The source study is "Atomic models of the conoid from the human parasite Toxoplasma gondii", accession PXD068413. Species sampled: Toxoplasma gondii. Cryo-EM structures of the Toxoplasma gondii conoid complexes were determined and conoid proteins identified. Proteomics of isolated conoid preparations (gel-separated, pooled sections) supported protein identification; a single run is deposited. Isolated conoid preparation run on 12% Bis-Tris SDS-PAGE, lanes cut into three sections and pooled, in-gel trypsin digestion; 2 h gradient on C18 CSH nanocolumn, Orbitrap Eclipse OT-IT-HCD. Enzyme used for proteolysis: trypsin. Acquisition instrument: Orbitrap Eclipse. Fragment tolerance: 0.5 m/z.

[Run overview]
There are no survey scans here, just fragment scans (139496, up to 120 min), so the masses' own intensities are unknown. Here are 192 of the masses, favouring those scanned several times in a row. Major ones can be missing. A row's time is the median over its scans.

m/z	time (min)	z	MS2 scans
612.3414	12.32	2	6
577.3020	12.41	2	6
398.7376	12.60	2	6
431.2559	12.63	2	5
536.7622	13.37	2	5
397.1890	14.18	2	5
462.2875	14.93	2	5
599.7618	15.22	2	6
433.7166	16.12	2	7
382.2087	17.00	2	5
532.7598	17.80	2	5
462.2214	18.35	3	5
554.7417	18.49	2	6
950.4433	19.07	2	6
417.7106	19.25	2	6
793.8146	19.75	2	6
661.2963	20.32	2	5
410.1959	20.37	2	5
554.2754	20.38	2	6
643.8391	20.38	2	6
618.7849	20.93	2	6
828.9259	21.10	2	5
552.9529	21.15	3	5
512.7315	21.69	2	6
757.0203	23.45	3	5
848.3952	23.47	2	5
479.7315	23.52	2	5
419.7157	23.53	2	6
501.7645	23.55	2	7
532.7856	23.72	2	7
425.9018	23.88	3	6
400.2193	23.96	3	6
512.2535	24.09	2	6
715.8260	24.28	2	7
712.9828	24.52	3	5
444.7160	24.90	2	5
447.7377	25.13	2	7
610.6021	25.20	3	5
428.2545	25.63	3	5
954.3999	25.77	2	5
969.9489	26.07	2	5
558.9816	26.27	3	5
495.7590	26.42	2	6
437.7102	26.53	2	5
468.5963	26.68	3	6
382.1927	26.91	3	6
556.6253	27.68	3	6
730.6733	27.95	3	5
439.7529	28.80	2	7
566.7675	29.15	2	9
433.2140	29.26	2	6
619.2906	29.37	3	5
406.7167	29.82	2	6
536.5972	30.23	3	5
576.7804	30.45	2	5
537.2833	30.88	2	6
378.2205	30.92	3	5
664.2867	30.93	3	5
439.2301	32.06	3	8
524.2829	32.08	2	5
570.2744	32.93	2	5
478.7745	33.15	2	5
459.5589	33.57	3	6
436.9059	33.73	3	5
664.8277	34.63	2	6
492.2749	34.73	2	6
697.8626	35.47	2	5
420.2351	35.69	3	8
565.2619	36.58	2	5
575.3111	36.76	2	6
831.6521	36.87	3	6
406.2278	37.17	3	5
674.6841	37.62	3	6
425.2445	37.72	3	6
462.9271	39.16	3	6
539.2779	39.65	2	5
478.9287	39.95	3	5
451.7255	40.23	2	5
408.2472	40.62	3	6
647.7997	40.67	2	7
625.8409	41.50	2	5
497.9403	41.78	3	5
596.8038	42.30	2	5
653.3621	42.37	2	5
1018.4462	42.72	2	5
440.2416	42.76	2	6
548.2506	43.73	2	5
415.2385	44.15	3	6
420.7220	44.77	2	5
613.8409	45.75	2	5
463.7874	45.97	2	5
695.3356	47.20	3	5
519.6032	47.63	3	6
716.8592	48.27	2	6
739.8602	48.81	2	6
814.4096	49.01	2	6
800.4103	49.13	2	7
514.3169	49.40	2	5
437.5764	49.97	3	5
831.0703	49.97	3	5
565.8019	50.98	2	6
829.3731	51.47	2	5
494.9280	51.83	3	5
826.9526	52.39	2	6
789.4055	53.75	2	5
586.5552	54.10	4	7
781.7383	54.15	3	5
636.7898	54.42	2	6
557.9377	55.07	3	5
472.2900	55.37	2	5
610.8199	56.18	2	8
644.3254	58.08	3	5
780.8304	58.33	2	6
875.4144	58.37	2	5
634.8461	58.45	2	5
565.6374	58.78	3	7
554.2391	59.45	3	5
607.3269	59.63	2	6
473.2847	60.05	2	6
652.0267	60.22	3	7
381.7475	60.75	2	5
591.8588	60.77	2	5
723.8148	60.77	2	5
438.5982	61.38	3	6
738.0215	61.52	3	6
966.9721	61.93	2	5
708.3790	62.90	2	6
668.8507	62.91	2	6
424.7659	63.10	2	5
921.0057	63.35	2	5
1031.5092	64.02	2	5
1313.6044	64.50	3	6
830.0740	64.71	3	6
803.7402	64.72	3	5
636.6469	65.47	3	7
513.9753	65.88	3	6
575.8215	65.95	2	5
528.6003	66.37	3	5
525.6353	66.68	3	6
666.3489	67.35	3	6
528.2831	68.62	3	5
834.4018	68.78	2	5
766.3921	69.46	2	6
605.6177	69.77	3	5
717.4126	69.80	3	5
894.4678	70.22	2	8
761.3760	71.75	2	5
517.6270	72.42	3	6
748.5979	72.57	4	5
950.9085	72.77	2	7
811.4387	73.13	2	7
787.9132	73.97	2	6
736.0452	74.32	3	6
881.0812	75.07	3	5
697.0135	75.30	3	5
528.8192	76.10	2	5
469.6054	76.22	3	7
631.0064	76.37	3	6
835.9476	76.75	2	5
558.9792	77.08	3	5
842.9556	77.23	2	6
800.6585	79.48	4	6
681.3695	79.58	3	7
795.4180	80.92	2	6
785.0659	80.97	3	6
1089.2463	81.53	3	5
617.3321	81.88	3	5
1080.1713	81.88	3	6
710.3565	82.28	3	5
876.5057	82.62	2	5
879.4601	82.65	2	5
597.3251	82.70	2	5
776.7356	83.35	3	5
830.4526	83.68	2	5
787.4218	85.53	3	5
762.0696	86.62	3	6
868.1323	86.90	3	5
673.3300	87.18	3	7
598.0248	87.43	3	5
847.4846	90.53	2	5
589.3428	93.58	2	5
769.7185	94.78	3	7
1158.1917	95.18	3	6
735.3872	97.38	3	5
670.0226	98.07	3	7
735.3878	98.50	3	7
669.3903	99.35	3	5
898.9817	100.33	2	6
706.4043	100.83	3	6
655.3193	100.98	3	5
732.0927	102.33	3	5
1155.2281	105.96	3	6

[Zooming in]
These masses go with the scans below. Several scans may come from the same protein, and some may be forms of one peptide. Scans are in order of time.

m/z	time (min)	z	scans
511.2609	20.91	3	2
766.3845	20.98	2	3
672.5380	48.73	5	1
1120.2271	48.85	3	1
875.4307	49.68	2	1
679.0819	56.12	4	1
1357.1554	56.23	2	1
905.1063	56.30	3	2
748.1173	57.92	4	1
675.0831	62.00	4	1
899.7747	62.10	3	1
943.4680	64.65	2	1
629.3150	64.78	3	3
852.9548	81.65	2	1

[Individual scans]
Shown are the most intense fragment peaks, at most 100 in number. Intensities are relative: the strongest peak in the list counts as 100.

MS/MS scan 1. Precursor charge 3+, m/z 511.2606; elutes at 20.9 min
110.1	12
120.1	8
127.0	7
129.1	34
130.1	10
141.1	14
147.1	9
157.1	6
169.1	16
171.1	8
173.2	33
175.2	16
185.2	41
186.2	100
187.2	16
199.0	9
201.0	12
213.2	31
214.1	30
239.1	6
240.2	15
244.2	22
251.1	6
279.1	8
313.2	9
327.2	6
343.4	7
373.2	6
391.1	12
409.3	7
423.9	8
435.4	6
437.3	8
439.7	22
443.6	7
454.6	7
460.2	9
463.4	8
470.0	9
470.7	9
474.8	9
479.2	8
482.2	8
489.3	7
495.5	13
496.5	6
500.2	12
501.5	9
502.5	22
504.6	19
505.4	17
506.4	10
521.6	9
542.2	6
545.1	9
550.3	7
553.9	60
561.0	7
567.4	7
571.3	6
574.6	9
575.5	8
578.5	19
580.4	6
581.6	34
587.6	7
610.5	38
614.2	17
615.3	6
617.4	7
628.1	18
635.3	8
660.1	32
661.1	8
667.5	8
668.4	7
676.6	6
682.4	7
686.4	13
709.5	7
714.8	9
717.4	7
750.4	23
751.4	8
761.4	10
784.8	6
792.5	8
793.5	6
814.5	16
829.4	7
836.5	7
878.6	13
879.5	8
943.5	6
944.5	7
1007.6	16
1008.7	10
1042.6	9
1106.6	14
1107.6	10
Possible sequences:
1. NVVIVEKDEDM[Oxidation]PK - 99%
Peaks accounted for: 129.1: y1-H2O, 147.1: y1, 186.2: a2, 244.2: y2, 313.2: b3, 373.2: y3-H2O, 391.1: y3, 409.3: b4-NH3, 439.7: y7++, 489.3: y4-NH3, 504.6: y8++, 553.9: y9++, 571.3: b10++, 610.5: y10++, 617.4: y5-H2O, 635.3: y5, 660.1: y11++, 709.5: y12++, 750.4: y6, 751.4: y6 isotope, 878.6: y7, 879.5: y7 isotope, 1007.6: y8, 1008.7: y8 isotope, 1106.6: y9, 1107.6: y9 isotope

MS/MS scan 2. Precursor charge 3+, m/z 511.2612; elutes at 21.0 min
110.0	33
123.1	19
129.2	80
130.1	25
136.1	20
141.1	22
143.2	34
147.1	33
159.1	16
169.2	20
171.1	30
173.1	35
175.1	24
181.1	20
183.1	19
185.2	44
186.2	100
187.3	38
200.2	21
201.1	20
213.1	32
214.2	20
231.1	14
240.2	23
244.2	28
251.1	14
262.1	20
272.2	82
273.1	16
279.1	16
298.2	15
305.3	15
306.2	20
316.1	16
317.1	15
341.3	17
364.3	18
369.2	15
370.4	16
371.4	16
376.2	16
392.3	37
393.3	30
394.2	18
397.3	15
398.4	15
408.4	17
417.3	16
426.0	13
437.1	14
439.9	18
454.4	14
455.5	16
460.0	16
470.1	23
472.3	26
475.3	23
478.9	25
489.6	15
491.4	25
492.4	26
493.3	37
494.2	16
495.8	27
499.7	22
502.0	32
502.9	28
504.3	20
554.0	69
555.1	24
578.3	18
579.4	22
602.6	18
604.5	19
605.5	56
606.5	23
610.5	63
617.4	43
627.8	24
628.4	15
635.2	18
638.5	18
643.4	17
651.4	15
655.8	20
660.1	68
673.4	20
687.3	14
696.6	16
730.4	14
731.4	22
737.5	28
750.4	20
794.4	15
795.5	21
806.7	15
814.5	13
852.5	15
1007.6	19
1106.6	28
The same precursor as scan 1 and at about the same time. Recurring here: scan 1's y6, y7++, y8, y8++, y9, y9++, y10++ and y11++.
Possible sequences:
1. NVVIVEKDEDM[Oxidation]PK - 99%
Peaks accounted for: 129.2: y1-H2O, 147.1: y1, 186.2: a2, 244.2: y2, 439.9: y7++, 504.3: y8++, 554.0: y9++, 610.5: y10++, 635.2: y5, 660.1: y11++, 750.4: y6, 1007.6: y8, 1106.6: y9

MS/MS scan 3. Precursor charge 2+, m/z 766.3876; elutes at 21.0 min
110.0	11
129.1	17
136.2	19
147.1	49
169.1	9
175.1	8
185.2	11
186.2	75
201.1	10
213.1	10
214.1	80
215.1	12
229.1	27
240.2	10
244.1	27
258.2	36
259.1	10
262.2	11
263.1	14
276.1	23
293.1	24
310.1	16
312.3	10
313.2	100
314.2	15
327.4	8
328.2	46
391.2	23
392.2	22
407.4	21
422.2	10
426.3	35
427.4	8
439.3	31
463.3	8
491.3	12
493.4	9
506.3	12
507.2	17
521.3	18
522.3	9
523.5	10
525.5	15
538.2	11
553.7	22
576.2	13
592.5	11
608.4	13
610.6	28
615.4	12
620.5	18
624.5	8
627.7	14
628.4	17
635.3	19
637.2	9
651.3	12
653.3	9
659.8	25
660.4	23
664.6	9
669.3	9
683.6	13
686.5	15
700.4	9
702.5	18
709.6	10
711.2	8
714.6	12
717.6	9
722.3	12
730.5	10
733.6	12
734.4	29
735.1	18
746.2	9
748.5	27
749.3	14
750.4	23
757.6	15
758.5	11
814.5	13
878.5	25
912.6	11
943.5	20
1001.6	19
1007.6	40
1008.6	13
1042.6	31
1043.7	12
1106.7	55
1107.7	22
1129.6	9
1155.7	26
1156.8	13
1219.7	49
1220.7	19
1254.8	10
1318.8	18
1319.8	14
Same neutral mass as scan 1, in a different charge state and at about the same time. Shared peaks include that scan's y3, y5, y6, y7, y8, y9, y10++ and y12++.
Possible sequences:
1. NVVIVEKDEDM[Oxidation]PK - 99%
Peaks accounted for: 129.1: y1-H2O, 147.1: y1, 186.2: a2, 214.1: b2, 244.1: y2, 313.2: b3, 391.2: y3, 426.3: b4, 427.4: b4 isotope, 506.3: y4, 525.5: b5, 610.6: y10++, 635.3: y5, 709.6: y12++, 750.4: y6, 757.6: prec-H2O++, 878.5: y7, 1007.6: y8, 1106.7: y9, 1107.7: y9 isotope, 1219.7: y10, 1220.7: y10 isotope, 1318.8: y11, 1319.8: y11 isotope

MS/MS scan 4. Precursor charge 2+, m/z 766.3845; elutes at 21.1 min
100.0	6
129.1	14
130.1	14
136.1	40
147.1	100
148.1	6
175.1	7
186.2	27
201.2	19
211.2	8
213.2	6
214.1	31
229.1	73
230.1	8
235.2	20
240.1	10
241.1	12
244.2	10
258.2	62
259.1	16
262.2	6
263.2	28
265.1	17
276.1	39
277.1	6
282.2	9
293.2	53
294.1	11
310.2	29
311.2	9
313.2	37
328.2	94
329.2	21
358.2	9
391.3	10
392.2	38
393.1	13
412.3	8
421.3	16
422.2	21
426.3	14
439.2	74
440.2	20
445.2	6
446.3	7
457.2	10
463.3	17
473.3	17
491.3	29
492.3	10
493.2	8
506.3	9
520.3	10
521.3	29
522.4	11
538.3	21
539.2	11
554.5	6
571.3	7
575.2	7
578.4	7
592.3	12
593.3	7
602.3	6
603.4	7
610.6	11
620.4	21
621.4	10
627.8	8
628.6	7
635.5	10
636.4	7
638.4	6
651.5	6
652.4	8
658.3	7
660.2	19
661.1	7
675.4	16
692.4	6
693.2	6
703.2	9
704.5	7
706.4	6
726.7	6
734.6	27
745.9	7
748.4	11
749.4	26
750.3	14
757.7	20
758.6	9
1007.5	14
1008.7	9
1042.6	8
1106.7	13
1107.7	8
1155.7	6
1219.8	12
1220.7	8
Same neutral mass as scan 1, in a different charge state and at about the same time. Shared peaks include scan 1's b3, y1, y2, y3, y5, y8 and y9.
Possible sequences:
1. NVVIVEKDEDM[Oxidation]PK - 99%
Peaks accounted for: 129.1: y1-H2O, 130.1: y1-NH3, 147.1: y1, 186.2: a2, 214.1: b2, 244.2: y2, 313.2: b3, 391.3: y3, 392.2: b7++, 426.3: b4, 506.3: y4, 635.5: y5, 757.7: prec-H2O++, 1007.5: y8, 1008.7: y8 isotope, 1106.7: y9, 1107.7: y9 isotope, 1219.8: y10, 1220.7: y10 isotope

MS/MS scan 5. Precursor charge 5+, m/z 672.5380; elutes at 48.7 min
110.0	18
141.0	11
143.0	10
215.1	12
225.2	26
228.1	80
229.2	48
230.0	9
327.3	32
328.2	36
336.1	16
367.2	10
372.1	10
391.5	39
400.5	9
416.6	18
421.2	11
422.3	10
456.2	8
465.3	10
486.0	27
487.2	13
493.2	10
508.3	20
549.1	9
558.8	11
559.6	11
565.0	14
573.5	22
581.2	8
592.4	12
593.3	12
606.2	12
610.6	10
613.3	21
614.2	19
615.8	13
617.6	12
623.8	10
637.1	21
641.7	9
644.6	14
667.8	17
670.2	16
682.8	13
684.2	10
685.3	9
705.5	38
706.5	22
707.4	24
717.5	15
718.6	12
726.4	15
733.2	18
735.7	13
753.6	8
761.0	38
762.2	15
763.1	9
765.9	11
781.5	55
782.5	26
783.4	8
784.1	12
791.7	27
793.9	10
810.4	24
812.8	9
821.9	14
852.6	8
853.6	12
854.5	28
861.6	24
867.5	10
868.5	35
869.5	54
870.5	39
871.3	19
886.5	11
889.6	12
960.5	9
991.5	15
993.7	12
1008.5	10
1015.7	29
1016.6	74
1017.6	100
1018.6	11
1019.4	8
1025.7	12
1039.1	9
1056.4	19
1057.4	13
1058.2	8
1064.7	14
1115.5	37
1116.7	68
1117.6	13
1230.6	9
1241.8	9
Possible sequences:
1. HSPVPKDPSTVTYGDASVGVVHHPLPAAGM[Oxidation]YR - 99%
Peaks accounted for: 225.2: b2, 391.5: y7++, 421.2: b4, 573.5: b11++, 613.3: y5, 684.2: y6, 705.5: b13++ or y20+++, 761.0: y14++, 781.5: y7, 782.5: y7 isotope, 791.7: b15++, 889.6: y17++, 991.5: y9

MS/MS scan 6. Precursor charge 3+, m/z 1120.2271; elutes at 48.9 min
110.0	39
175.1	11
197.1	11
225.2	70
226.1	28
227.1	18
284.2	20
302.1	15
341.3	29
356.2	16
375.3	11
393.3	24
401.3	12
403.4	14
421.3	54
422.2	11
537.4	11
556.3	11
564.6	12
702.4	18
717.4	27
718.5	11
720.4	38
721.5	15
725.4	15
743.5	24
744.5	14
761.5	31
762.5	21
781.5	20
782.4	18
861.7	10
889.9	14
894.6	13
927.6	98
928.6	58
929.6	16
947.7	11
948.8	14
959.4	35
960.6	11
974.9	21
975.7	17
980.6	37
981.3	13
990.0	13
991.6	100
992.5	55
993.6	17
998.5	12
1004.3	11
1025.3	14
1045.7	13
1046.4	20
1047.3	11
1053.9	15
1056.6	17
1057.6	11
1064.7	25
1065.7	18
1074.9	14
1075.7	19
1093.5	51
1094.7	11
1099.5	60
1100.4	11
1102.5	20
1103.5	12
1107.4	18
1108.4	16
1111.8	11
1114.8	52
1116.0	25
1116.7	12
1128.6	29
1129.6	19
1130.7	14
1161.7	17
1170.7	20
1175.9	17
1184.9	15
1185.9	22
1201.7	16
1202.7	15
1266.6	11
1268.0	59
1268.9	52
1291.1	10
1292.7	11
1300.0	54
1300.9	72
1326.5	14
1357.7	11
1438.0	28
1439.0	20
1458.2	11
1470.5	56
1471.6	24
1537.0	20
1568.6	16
Same neutral mass as scan 5, at another charge and at about the same time. The peaks in common include scan 5's b2, b4, y7 and y9.
Possible sequences:
1. HSPVPKDPSTVTYGDASVGVVHHPLPAAGM[Oxidation]YR - 99%
Peaks accounted for: 110.0: imm H, 175.1: y1, 197.1: a2, 225.2: b2, 393.3: a4, 421.3: b4, 422.2: b4 isotope, 743.5: b7-H2O, 744.5: b7-H2O isotope, 761.5: b7, 781.5: y7, 861.7: b17-H2O++, 894.6: y8, 927.6: b9-H2O, 928.6: b9-H2O isotope, 948.8: b19++, 980.6: y28+++, 991.6: y9, 992.5: y9 isotope, 1074.9: y31+++, 1128.6: y10, 1129.6: y10 isotope, 1184.9: b23++, 1300.0: y25++, 1438.0: b29++

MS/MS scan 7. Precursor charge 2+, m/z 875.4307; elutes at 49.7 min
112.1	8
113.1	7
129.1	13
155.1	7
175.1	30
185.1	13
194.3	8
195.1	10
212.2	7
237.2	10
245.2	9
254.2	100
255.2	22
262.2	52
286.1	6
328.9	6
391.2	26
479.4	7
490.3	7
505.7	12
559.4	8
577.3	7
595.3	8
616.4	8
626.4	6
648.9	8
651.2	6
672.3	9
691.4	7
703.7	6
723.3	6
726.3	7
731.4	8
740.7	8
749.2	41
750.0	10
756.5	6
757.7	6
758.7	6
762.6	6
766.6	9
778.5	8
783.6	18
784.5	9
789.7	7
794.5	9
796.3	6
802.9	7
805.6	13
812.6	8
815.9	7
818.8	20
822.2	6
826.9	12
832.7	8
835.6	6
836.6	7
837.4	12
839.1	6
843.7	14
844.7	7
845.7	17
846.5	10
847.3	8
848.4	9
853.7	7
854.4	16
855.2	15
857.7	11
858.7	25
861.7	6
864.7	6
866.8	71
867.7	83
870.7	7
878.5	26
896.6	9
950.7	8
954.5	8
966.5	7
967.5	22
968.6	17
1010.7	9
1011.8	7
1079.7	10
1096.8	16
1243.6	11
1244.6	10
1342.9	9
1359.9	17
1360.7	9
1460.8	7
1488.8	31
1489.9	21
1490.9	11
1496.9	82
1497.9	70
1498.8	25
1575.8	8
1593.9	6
Possible sequences:
1. PRPGVFELNYGEESR - 99%
Peaks accounted for: 175.1: y1, 237.2: b2-NH3, 245.2: y2-NH3, 254.2: b2, 262.2: y2, 391.2: y3 or b4-NH3, 479.4: a5, 490.3: b5-NH3, 559.4: y5-H2O, 577.3: y5, 626.4: a6, 723.3: y6-NH3, 749.2: y13++, 783.6: b7, 784.5: b7 isotope, 826.9: y14++, 836.6: y7-H2O, 837.4: y7-NH3, 854.4: y7, 866.8: prec-H2O++, 878.5: b8-H2O, 896.6: b8, 967.5: y8, 968.6: y8 isotope, 1010.7: b9, 1011.8: b9 isotope, 1096.8: y9, 1243.6: y10, 1244.6: y10 isotope, 1342.9: y11 or b12-NH3, 1359.9: b12, 1360.7: b12 isotope, 1460.8: a13, 1488.8: b13, 1489.9: b13 isotope, 1496.9: y13, 1497.9: y13 isotope, 1575.8: b14

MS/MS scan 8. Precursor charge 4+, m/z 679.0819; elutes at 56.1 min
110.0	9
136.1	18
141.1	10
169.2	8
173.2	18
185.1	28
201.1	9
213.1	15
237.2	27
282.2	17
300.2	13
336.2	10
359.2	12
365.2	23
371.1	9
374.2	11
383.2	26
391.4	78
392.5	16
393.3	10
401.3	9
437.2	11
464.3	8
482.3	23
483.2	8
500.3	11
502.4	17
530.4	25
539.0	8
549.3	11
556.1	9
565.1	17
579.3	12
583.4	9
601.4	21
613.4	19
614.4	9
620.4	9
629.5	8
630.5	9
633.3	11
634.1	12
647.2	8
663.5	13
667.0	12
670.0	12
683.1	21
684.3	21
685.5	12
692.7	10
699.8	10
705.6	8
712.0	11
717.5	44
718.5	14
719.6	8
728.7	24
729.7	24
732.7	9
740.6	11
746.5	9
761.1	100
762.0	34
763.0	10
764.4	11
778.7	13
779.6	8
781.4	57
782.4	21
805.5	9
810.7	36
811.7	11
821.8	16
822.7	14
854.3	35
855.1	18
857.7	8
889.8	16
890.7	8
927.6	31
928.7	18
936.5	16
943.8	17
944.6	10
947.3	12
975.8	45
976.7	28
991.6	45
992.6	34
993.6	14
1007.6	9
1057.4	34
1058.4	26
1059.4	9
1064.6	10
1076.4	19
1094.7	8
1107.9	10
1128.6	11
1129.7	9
Compared with scan 5, this peptide measures about 645.36 Da lighter. Recurring here: that scan's y5, y7, y7++, y9, y14++ and y17++.
Possible sequences:
1. DPSTVTYGDASVGVVHHPLPAAGM[Oxidation]YR - 99%
Peaks accounted for: 110.0: imm H, 136.1: imm Y, 185.1: a2, 213.1: b2, 282.2: b3-H2O, 300.2: b3, 391.4: y7++, 401.3: b4, 482.3: b5-H2O, 483.2: b5-H2O isotope, 500.3: b5, 583.4: b6-H2O, 601.4: b6, 613.4: y5, 614.4: y5 isotope, 732.7: y13++, 746.5: b7-H2O, 761.1: y14++, 764.4: b7, 781.4: y7, 782.4: y7 isotope, 810.7: y15++, 854.3: y16++, 889.8: y17++, 936.5: b9, 947.3: y18++, 975.8: y19++, 991.6: y9, 992.6: y9 isotope, 1007.6: b10, 1057.4: y20++, 1094.7: b11, 1107.9: y21++, 1128.6: y10, 1129.7: y10 isotope

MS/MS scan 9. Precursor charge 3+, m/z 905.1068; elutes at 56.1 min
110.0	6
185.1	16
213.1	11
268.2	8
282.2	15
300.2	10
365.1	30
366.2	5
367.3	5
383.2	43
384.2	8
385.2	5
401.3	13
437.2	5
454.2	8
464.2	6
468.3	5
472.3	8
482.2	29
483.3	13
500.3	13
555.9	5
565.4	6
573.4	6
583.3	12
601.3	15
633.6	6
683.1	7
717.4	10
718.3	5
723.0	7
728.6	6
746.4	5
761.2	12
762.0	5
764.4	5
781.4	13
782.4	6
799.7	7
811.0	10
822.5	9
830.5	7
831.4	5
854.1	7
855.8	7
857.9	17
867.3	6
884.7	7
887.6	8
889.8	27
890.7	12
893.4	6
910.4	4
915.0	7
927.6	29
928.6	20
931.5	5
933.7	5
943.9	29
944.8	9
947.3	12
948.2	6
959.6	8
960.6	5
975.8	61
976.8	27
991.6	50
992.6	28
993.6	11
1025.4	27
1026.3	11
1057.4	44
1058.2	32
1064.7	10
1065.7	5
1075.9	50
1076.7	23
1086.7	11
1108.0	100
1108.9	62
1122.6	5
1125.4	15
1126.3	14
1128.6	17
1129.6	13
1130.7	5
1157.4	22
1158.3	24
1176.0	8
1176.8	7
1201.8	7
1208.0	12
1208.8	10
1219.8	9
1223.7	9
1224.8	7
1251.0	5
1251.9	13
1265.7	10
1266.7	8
Same neutral mass as scan 8, at another charge and at about the same time. Recurring here: that scan's y10, y14++, y16++, y17++, y18++, y19++, y20++ and y21++.
Possible sequences:
1. DPSTVTYGDASVGVVHHPLPAAGM[Oxidation]YR - 99%
Peaks accounted for: 110.0: imm H, 185.1: a2, 213.1: b2, 282.2: b3-H2O, 300.2: b3, 383.2: b4-H2O, 384.2: b4-H2O isotope, 401.3: b4, 468.3: y3-NH3, 482.2: b5-H2O, 500.3: b5, 583.3: b6-H2O, 601.3: b6, 683.1: y12++, 746.4: b7-H2O, 761.2: y14++, 781.4: y7, 782.4: y7 isotope, 854.1: y16++, 889.8: y17++, 910.4: b18++, 947.3: y18++, 975.8: y19++, 991.6: y9, 992.6: y9 isotope, 1057.4: y20++, 1086.7: b22++, 1108.0: y21++, 1128.6: y10, 1129.6: y10 isotope, 1157.4: y22++, 1208.0: y23++, 1265.7: y11, 1266.7: y11 isotope

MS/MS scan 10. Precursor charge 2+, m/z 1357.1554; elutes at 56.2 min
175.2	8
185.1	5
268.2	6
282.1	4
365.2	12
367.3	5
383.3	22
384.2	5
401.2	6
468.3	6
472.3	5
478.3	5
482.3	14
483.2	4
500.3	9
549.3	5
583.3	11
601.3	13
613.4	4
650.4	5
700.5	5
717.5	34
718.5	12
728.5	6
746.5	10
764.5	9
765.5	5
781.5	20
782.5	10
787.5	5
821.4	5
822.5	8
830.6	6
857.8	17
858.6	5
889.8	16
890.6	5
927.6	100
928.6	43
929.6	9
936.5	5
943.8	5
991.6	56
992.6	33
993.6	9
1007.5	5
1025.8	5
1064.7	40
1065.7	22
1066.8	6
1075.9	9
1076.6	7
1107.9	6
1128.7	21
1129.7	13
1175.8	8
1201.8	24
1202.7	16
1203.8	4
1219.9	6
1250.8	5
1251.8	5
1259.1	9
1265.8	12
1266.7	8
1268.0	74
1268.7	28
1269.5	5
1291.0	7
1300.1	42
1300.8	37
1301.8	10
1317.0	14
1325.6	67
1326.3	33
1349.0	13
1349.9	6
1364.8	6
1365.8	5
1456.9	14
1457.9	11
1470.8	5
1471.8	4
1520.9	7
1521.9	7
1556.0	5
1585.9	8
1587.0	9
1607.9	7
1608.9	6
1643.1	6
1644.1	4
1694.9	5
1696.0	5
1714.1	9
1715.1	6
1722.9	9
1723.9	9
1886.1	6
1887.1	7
The same neutral mass as scan 8, in a different charge state and at about the same time. Recurring here: that scan's b9, b10, y5, y7, y9, y10, y17++ and y21++.
Possible sequences:
1. DPSTVTYGDASVGVVHHPLPAAGM[Oxidation]YR - 99%
Peaks accounted for: 175.2: y1, 185.1: a2, 282.1: b3-H2O, 383.3: b4-H2O, 384.2: b4-H2O isotope, 401.2: b4, 468.3: y3-NH3, 472.3: a5, 482.3: b5-H2O, 483.2: b5-H2O isotope, 500.3: b5, 583.3: b6-H2O, 601.3: b6, 613.4: y5, 746.5: b7-H2O, 764.5: b7, 765.5: b7 isotope, 781.5: y7, 782.5: y7 isotope, 821.4: b8, 889.8: y17++, 936.5: b9, 991.6: y9, 992.6: y9 isotope, 1007.5: b10, 1076.6: b11-H2O, 1107.9: y21++, 1128.7: y10, 1129.7: y10 isotope, 1250.8: b13, 1265.8: y11, 1266.7: y11 isotope, 1300.1: y25++, 1364.8: y12, 1365.8: y12 isotope, 1520.9: y14, 1521.9: y14 isotope, 1585.9: b16, 1587.0: b16 isotope, 1694.9: a17, 1722.9: b17, 1723.9: b17 isotope

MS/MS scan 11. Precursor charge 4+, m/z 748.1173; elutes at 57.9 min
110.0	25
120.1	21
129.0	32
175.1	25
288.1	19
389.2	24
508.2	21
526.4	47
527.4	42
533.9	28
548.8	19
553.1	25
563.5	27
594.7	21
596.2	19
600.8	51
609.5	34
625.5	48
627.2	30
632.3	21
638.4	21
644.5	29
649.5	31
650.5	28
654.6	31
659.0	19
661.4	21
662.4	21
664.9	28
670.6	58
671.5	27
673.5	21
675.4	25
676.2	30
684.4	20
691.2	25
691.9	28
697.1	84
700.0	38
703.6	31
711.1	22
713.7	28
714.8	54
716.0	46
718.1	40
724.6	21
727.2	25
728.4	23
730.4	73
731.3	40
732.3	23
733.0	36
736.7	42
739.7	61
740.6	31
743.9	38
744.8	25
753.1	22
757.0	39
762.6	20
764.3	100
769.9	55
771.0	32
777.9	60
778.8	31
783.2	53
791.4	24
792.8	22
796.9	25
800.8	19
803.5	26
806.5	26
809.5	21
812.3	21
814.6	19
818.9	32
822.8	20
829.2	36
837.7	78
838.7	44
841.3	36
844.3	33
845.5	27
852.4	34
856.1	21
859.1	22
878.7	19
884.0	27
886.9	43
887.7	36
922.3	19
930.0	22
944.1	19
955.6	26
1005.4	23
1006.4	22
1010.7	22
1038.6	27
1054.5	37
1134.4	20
Possible sequences:
1. FSVHDKDM[Oxidation]KLVFGDEEDEQVVHTLR - 99%
Peaks accounted for: 110.0: imm H, 120.1: imm F, 175.1: y1, 288.1: y2, 389.2: y3, 526.4: y4, 609.5: b10++, 625.5: y5, 659.0: b11++, 670.6: b17+++, 724.6: y6, 743.9: prec-H2O++++, 764.3: y13++, 837.7: y14++, 852.4: y7, 1005.4: b17++

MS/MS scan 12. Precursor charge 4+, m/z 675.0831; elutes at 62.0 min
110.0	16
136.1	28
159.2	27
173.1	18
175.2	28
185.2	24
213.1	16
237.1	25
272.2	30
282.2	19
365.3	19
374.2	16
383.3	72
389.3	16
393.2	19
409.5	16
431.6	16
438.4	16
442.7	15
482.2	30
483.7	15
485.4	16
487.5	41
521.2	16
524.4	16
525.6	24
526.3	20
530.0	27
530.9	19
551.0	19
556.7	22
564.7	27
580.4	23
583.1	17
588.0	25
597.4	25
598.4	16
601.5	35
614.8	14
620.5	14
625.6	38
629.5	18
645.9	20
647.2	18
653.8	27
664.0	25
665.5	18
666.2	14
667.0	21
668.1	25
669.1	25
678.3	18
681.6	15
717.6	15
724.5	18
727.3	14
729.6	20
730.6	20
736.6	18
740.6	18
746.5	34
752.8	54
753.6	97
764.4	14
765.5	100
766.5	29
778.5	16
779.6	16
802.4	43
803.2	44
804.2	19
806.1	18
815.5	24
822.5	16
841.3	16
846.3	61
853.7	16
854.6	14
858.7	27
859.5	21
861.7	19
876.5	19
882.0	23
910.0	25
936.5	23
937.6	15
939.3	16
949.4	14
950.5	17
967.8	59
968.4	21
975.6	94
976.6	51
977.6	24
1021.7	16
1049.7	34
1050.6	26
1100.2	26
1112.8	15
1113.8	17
Against scan 10, the neutral mass is about 15.99 Da lighter. The peaks in common include scan 10's b6, b7, b9 and y1. Shifted by that mass: scan 10's y5 to 597.4, y7 to 765.5, y9 to 975.6, y10 to 1112.8.
Possible sequences:
1. DPSTVTYGDASVGVVHHPLPAAGMYR - 99%
Peaks accounted for: 110.0: imm H, 136.1: imm Y, 175.2: y1, 185.2: a2, 213.1: b2, 272.2: a3, 282.2: b3-H2O, 383.3: b4-H2O or y7++, 526.3: y4, 597.4: y5, 601.5: b6, 625.6: y11++ or b13++, 724.5: y13++, 752.8: y14++, 764.4: b7, 765.5: y7, 766.5: y7 isotope, 802.4: y15++, 846.3: y16++, 936.5: b9, 937.6: b9 isotope, 939.3: y18++, 967.8: y19++, 975.6: y9, 976.6: y9 isotope, 1112.8: y10

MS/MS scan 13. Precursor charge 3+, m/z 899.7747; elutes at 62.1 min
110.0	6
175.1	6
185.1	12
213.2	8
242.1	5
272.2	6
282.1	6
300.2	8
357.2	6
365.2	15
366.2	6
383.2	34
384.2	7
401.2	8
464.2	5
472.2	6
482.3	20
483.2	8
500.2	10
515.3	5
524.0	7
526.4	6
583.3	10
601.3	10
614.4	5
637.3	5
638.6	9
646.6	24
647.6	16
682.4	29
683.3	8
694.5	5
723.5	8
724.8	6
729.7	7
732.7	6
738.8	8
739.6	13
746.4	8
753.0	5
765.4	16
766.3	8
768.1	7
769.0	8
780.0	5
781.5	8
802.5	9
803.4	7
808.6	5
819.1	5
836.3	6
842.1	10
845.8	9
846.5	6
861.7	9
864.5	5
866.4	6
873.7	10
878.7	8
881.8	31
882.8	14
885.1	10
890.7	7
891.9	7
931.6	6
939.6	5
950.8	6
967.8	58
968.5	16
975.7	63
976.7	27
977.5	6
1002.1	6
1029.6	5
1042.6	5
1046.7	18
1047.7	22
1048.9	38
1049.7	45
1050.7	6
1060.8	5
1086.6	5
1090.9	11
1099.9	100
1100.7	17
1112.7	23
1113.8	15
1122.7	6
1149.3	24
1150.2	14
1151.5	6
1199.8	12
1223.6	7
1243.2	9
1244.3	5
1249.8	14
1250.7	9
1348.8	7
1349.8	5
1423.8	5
Same neutral mass as scan 12, in a different charge state and at about the same time. Recurring here: that scan's y1, y4, y7, y9, y10, y14++, y15++ and y19++.
Possible sequences:
1. DPSTVTYGDASVGVVHHPLPAAGMYR - 99%
Peaks accounted for: 110.0: imm H, 175.1: y1, 185.1: a2, 213.2: b2, 272.2: a3, 282.1: b3-H2O, 300.2: b3, 401.2: b4, 482.3: b5-H2O, 483.2: b5-H2O isotope, 500.2: b5, 526.4: y4, 583.3: b6-H2O, 601.3: b6, 746.4: b7-H2O, 753.0: y14++, 765.4: y7, 766.3: y7 isotope, 802.5: y15++, 842.1: b25+++, 878.7: y8, 881.8: y17++, 967.8: y19++, 975.7: y9, 976.7: y9 isotope, 1048.9: y20++, 1086.6: b22++, 1090.9: y21-H2O++, 1099.9: y21++, 1112.7: y10, 1113.8: y10 isotope, 1149.3: y22++, 1199.8: y23++, 1243.2: y24++, 1249.8: y11, 1348.8: y12

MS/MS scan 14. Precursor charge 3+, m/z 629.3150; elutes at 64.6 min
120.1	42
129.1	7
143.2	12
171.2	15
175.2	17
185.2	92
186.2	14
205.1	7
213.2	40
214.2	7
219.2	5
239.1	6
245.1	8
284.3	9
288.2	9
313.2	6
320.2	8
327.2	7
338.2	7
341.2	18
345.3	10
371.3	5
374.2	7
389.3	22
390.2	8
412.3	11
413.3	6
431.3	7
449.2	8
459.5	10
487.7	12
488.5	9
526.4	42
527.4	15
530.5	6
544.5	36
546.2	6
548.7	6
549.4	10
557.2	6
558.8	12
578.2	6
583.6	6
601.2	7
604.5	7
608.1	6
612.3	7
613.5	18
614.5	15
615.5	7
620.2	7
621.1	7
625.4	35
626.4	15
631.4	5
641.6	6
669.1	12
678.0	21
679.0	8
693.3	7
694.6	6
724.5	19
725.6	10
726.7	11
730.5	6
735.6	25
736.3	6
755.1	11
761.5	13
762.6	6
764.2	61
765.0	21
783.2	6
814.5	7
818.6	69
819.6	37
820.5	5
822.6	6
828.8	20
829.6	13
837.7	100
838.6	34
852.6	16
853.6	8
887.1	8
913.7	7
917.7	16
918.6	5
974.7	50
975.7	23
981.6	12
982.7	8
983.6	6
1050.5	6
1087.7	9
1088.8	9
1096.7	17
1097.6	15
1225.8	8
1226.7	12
Compared with scan 11, this peptide measures about 1103.52 Da lighter. Shared peaks include that scan's y2, y3, y4, y5, y6, y7, y13++ and y14++.
Possible sequences:
1. LVFGDEEDEQVVHTLR - 99%
Peaks accounted for: 120.1: imm F, 175.2: y1, 185.2: a2, 213.2: b2, 288.2: y2, 371.3: y3-H2O, 389.3: y3, 390.2: y3 isotope, 526.4: y4, 527.4: y4 isotope, 558.8: y14+++, 613.5: y10++, 625.4: y5, 626.4: y5 isotope, 631.4: b11++, 669.1: y11-H2O++, 678.0: y11++, 724.5: y6, 725.6: y6 isotope, 735.6: y12++, 755.1: y13-H2O++, 764.2: y13++, 837.7: y14++, 852.6: y7, 853.6: y7 isotope, 887.1: y15++, 981.6: y8, 982.7: y8 isotope, 1096.7: y9, 1097.6: y9 isotope, 1225.8: y10

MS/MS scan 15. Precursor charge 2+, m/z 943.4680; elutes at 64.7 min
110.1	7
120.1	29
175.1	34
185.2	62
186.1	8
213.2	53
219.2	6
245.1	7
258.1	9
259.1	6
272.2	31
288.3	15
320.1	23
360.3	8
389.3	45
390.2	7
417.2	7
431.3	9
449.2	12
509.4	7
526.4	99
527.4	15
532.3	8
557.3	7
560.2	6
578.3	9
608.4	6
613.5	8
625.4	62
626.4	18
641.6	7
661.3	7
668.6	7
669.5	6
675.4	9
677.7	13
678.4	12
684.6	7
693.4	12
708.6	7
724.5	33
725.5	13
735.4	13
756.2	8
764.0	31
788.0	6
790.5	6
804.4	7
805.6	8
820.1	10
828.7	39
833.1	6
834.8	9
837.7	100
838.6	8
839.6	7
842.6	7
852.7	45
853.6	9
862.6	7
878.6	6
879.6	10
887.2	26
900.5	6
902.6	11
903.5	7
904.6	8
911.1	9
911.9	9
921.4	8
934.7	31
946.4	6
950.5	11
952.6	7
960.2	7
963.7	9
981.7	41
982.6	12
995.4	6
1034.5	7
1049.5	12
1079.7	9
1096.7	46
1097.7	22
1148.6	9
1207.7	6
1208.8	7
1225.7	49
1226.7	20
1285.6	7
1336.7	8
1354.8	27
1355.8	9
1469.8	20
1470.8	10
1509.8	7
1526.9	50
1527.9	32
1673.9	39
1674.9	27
Same neutral mass as scan 14, at another charge and at about the same time. Shared peaks include scan 14's y8, y9, y10, y10++, y12++, y13++, y14++ and y15++.
Possible sequences:
1. LVFGDEEDEQVVHTLR - 99%
Peaks accounted for: 110.1: imm H, 120.1: imm F, 175.1: y1, 185.2: a2, 213.2: b2, 288.3: y2, 360.3: b3, 389.3: y3, 390.2: y3 isotope, 417.2: b4, 509.4: y4-NH3, 526.4: y4, 527.4: y4 isotope, 532.3: b5, 608.4: y5-NH3, 613.5: y10++, 625.4: y5, 626.4: y5 isotope, 661.3: b6, 724.5: y6, 725.5: y6 isotope, 735.4: y12++, 764.0: y13++, 790.5: b7, 837.7: y14++, 852.7: y7, 853.6: y7 isotope, 887.2: y15++, 934.7: prec-H2O++, 963.7: y8-H2O, 981.7: y8, 982.6: y8 isotope, 1034.5: b9, 1096.7: y9, 1097.7: y9 isotope, 1207.7: y10-H2O, 1208.8: y10-NH3, 1225.7: y10, 1226.7: y10 isotope, 1336.7: y11-H2O, 1354.8: y11, 1355.8: y11 isotope, 1469.8: y12, 1470.8: y12 isotope, 1509.8: y13-NH3, 1526.9: y13, 1527.9: y13 isotope, 1673.9: y14, 1674.9: y14 isotope

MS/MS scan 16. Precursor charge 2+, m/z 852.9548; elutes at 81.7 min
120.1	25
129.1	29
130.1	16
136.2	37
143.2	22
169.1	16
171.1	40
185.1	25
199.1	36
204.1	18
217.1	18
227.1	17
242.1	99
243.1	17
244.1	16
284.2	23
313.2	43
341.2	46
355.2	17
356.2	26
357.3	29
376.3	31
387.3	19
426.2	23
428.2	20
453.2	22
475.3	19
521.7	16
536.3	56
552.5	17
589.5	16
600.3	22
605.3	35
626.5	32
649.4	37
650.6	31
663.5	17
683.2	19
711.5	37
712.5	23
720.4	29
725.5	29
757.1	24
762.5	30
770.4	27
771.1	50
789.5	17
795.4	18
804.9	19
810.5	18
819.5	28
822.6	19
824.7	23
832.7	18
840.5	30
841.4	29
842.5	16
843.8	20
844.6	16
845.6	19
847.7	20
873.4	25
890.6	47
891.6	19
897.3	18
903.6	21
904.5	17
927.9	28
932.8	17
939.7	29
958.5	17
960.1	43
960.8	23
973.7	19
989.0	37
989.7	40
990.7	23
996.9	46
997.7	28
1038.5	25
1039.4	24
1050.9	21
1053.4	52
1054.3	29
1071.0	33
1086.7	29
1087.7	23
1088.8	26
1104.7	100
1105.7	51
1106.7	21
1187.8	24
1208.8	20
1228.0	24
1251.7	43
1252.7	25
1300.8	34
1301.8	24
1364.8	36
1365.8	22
Possible sequences:
1. GLAVIM[Oxidation]DVQLLC[Carbamidomethyl]TQK - 99%
Peaks accounted for: 143.2: a2, 171.1: b2, 242.1: b3, 341.2: b4, 376.3: y3, 536.3: y4, 626.5: y10++, 649.4: y5, 762.5: y6, 824.7: y14++, 890.6: y7, 891.6: y7 isotope, 989.7: y8, 990.7: y8 isotope, 1104.7: y9, 1105.7: y9 isotope, 1251.7: y10, 1252.7: y10 isotope, 1364.8: y11, 1365.8: y11 isotope

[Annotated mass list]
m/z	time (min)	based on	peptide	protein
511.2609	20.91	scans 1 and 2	NVVIVEKDEDM[Oxidation]PK	Uncharacterized protein (A0A7J6K4S4)
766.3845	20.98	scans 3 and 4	NVVIVEKDEDM[Oxidation]PK	Uncharacterized protein (A0A7J6K4S4)
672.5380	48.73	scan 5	HSPVPKDPSTVTYGDASVGVVHHPLPAAGM[Oxidation]YR	Uncharacterized protein (S8EZW4)
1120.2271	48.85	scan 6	HSPVPKDPSTVTYGDASVGVVHHPLPAAGM[Oxidation]YR	Uncharacterized protein (S8EZW4)
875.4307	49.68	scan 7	PRPGVFELNYGEESR	Uncharacterized protein (S8EZW4)
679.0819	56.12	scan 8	DPSTVTYGDASVGVVHHPLPAAGM[Oxidation]YR	Uncharacterized protein (S8EZW4)
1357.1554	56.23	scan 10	DPSTVTYGDASVGVVHHPLPAAGM[Oxidation]YR	Uncharacterized protein (S8EZW4)
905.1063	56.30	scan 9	DPSTVTYGDASVGVVHHPLPAAGM[Oxidation]YR	Uncharacterized protein (S8EZW4)
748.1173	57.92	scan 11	FSVHDKDM[Oxidation]KLVFGDEEDEQVVHTLR	Uncharacterized protein (A0A7J6K4S4)
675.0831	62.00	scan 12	DPSTVTYGDASVGVVHHPLPAAGMYR	Uncharacterized protein (S8EZW4)
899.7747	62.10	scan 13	DPSTVTYGDASVGVVHHPLPAAGMYR	Uncharacterized protein (S8EZW4)
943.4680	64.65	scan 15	LVFGDEEDEQVVHTLR	Uncharacterized protein (A0A7J6K4S4)
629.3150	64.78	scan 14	LVFGDEEDEQVVHTLR	Uncharacterized protein (A0A7J6K4S4)
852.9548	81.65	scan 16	GLAVIM[Oxidation]DVQLLC[Carbamidomethyl]TQK	Uncharacterized protein (A0A7J6K4S4)

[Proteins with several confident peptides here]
- Scans 1, 2, 3, 4, 11, 14, 15 and 16: 4 peptides of Uncharacterized protein (TGRH88_077760, A0A7J6K4S4). These scans cover residues 581-620 and 664-676 of its 683 residues.
- Scans 5, 6, 7, 8, 9, 10, 12 and 13: 3 peptides of Uncharacterized protein (TGME49_235380, S8EZW4). These scans cover residues 2-48 of its 583 residues.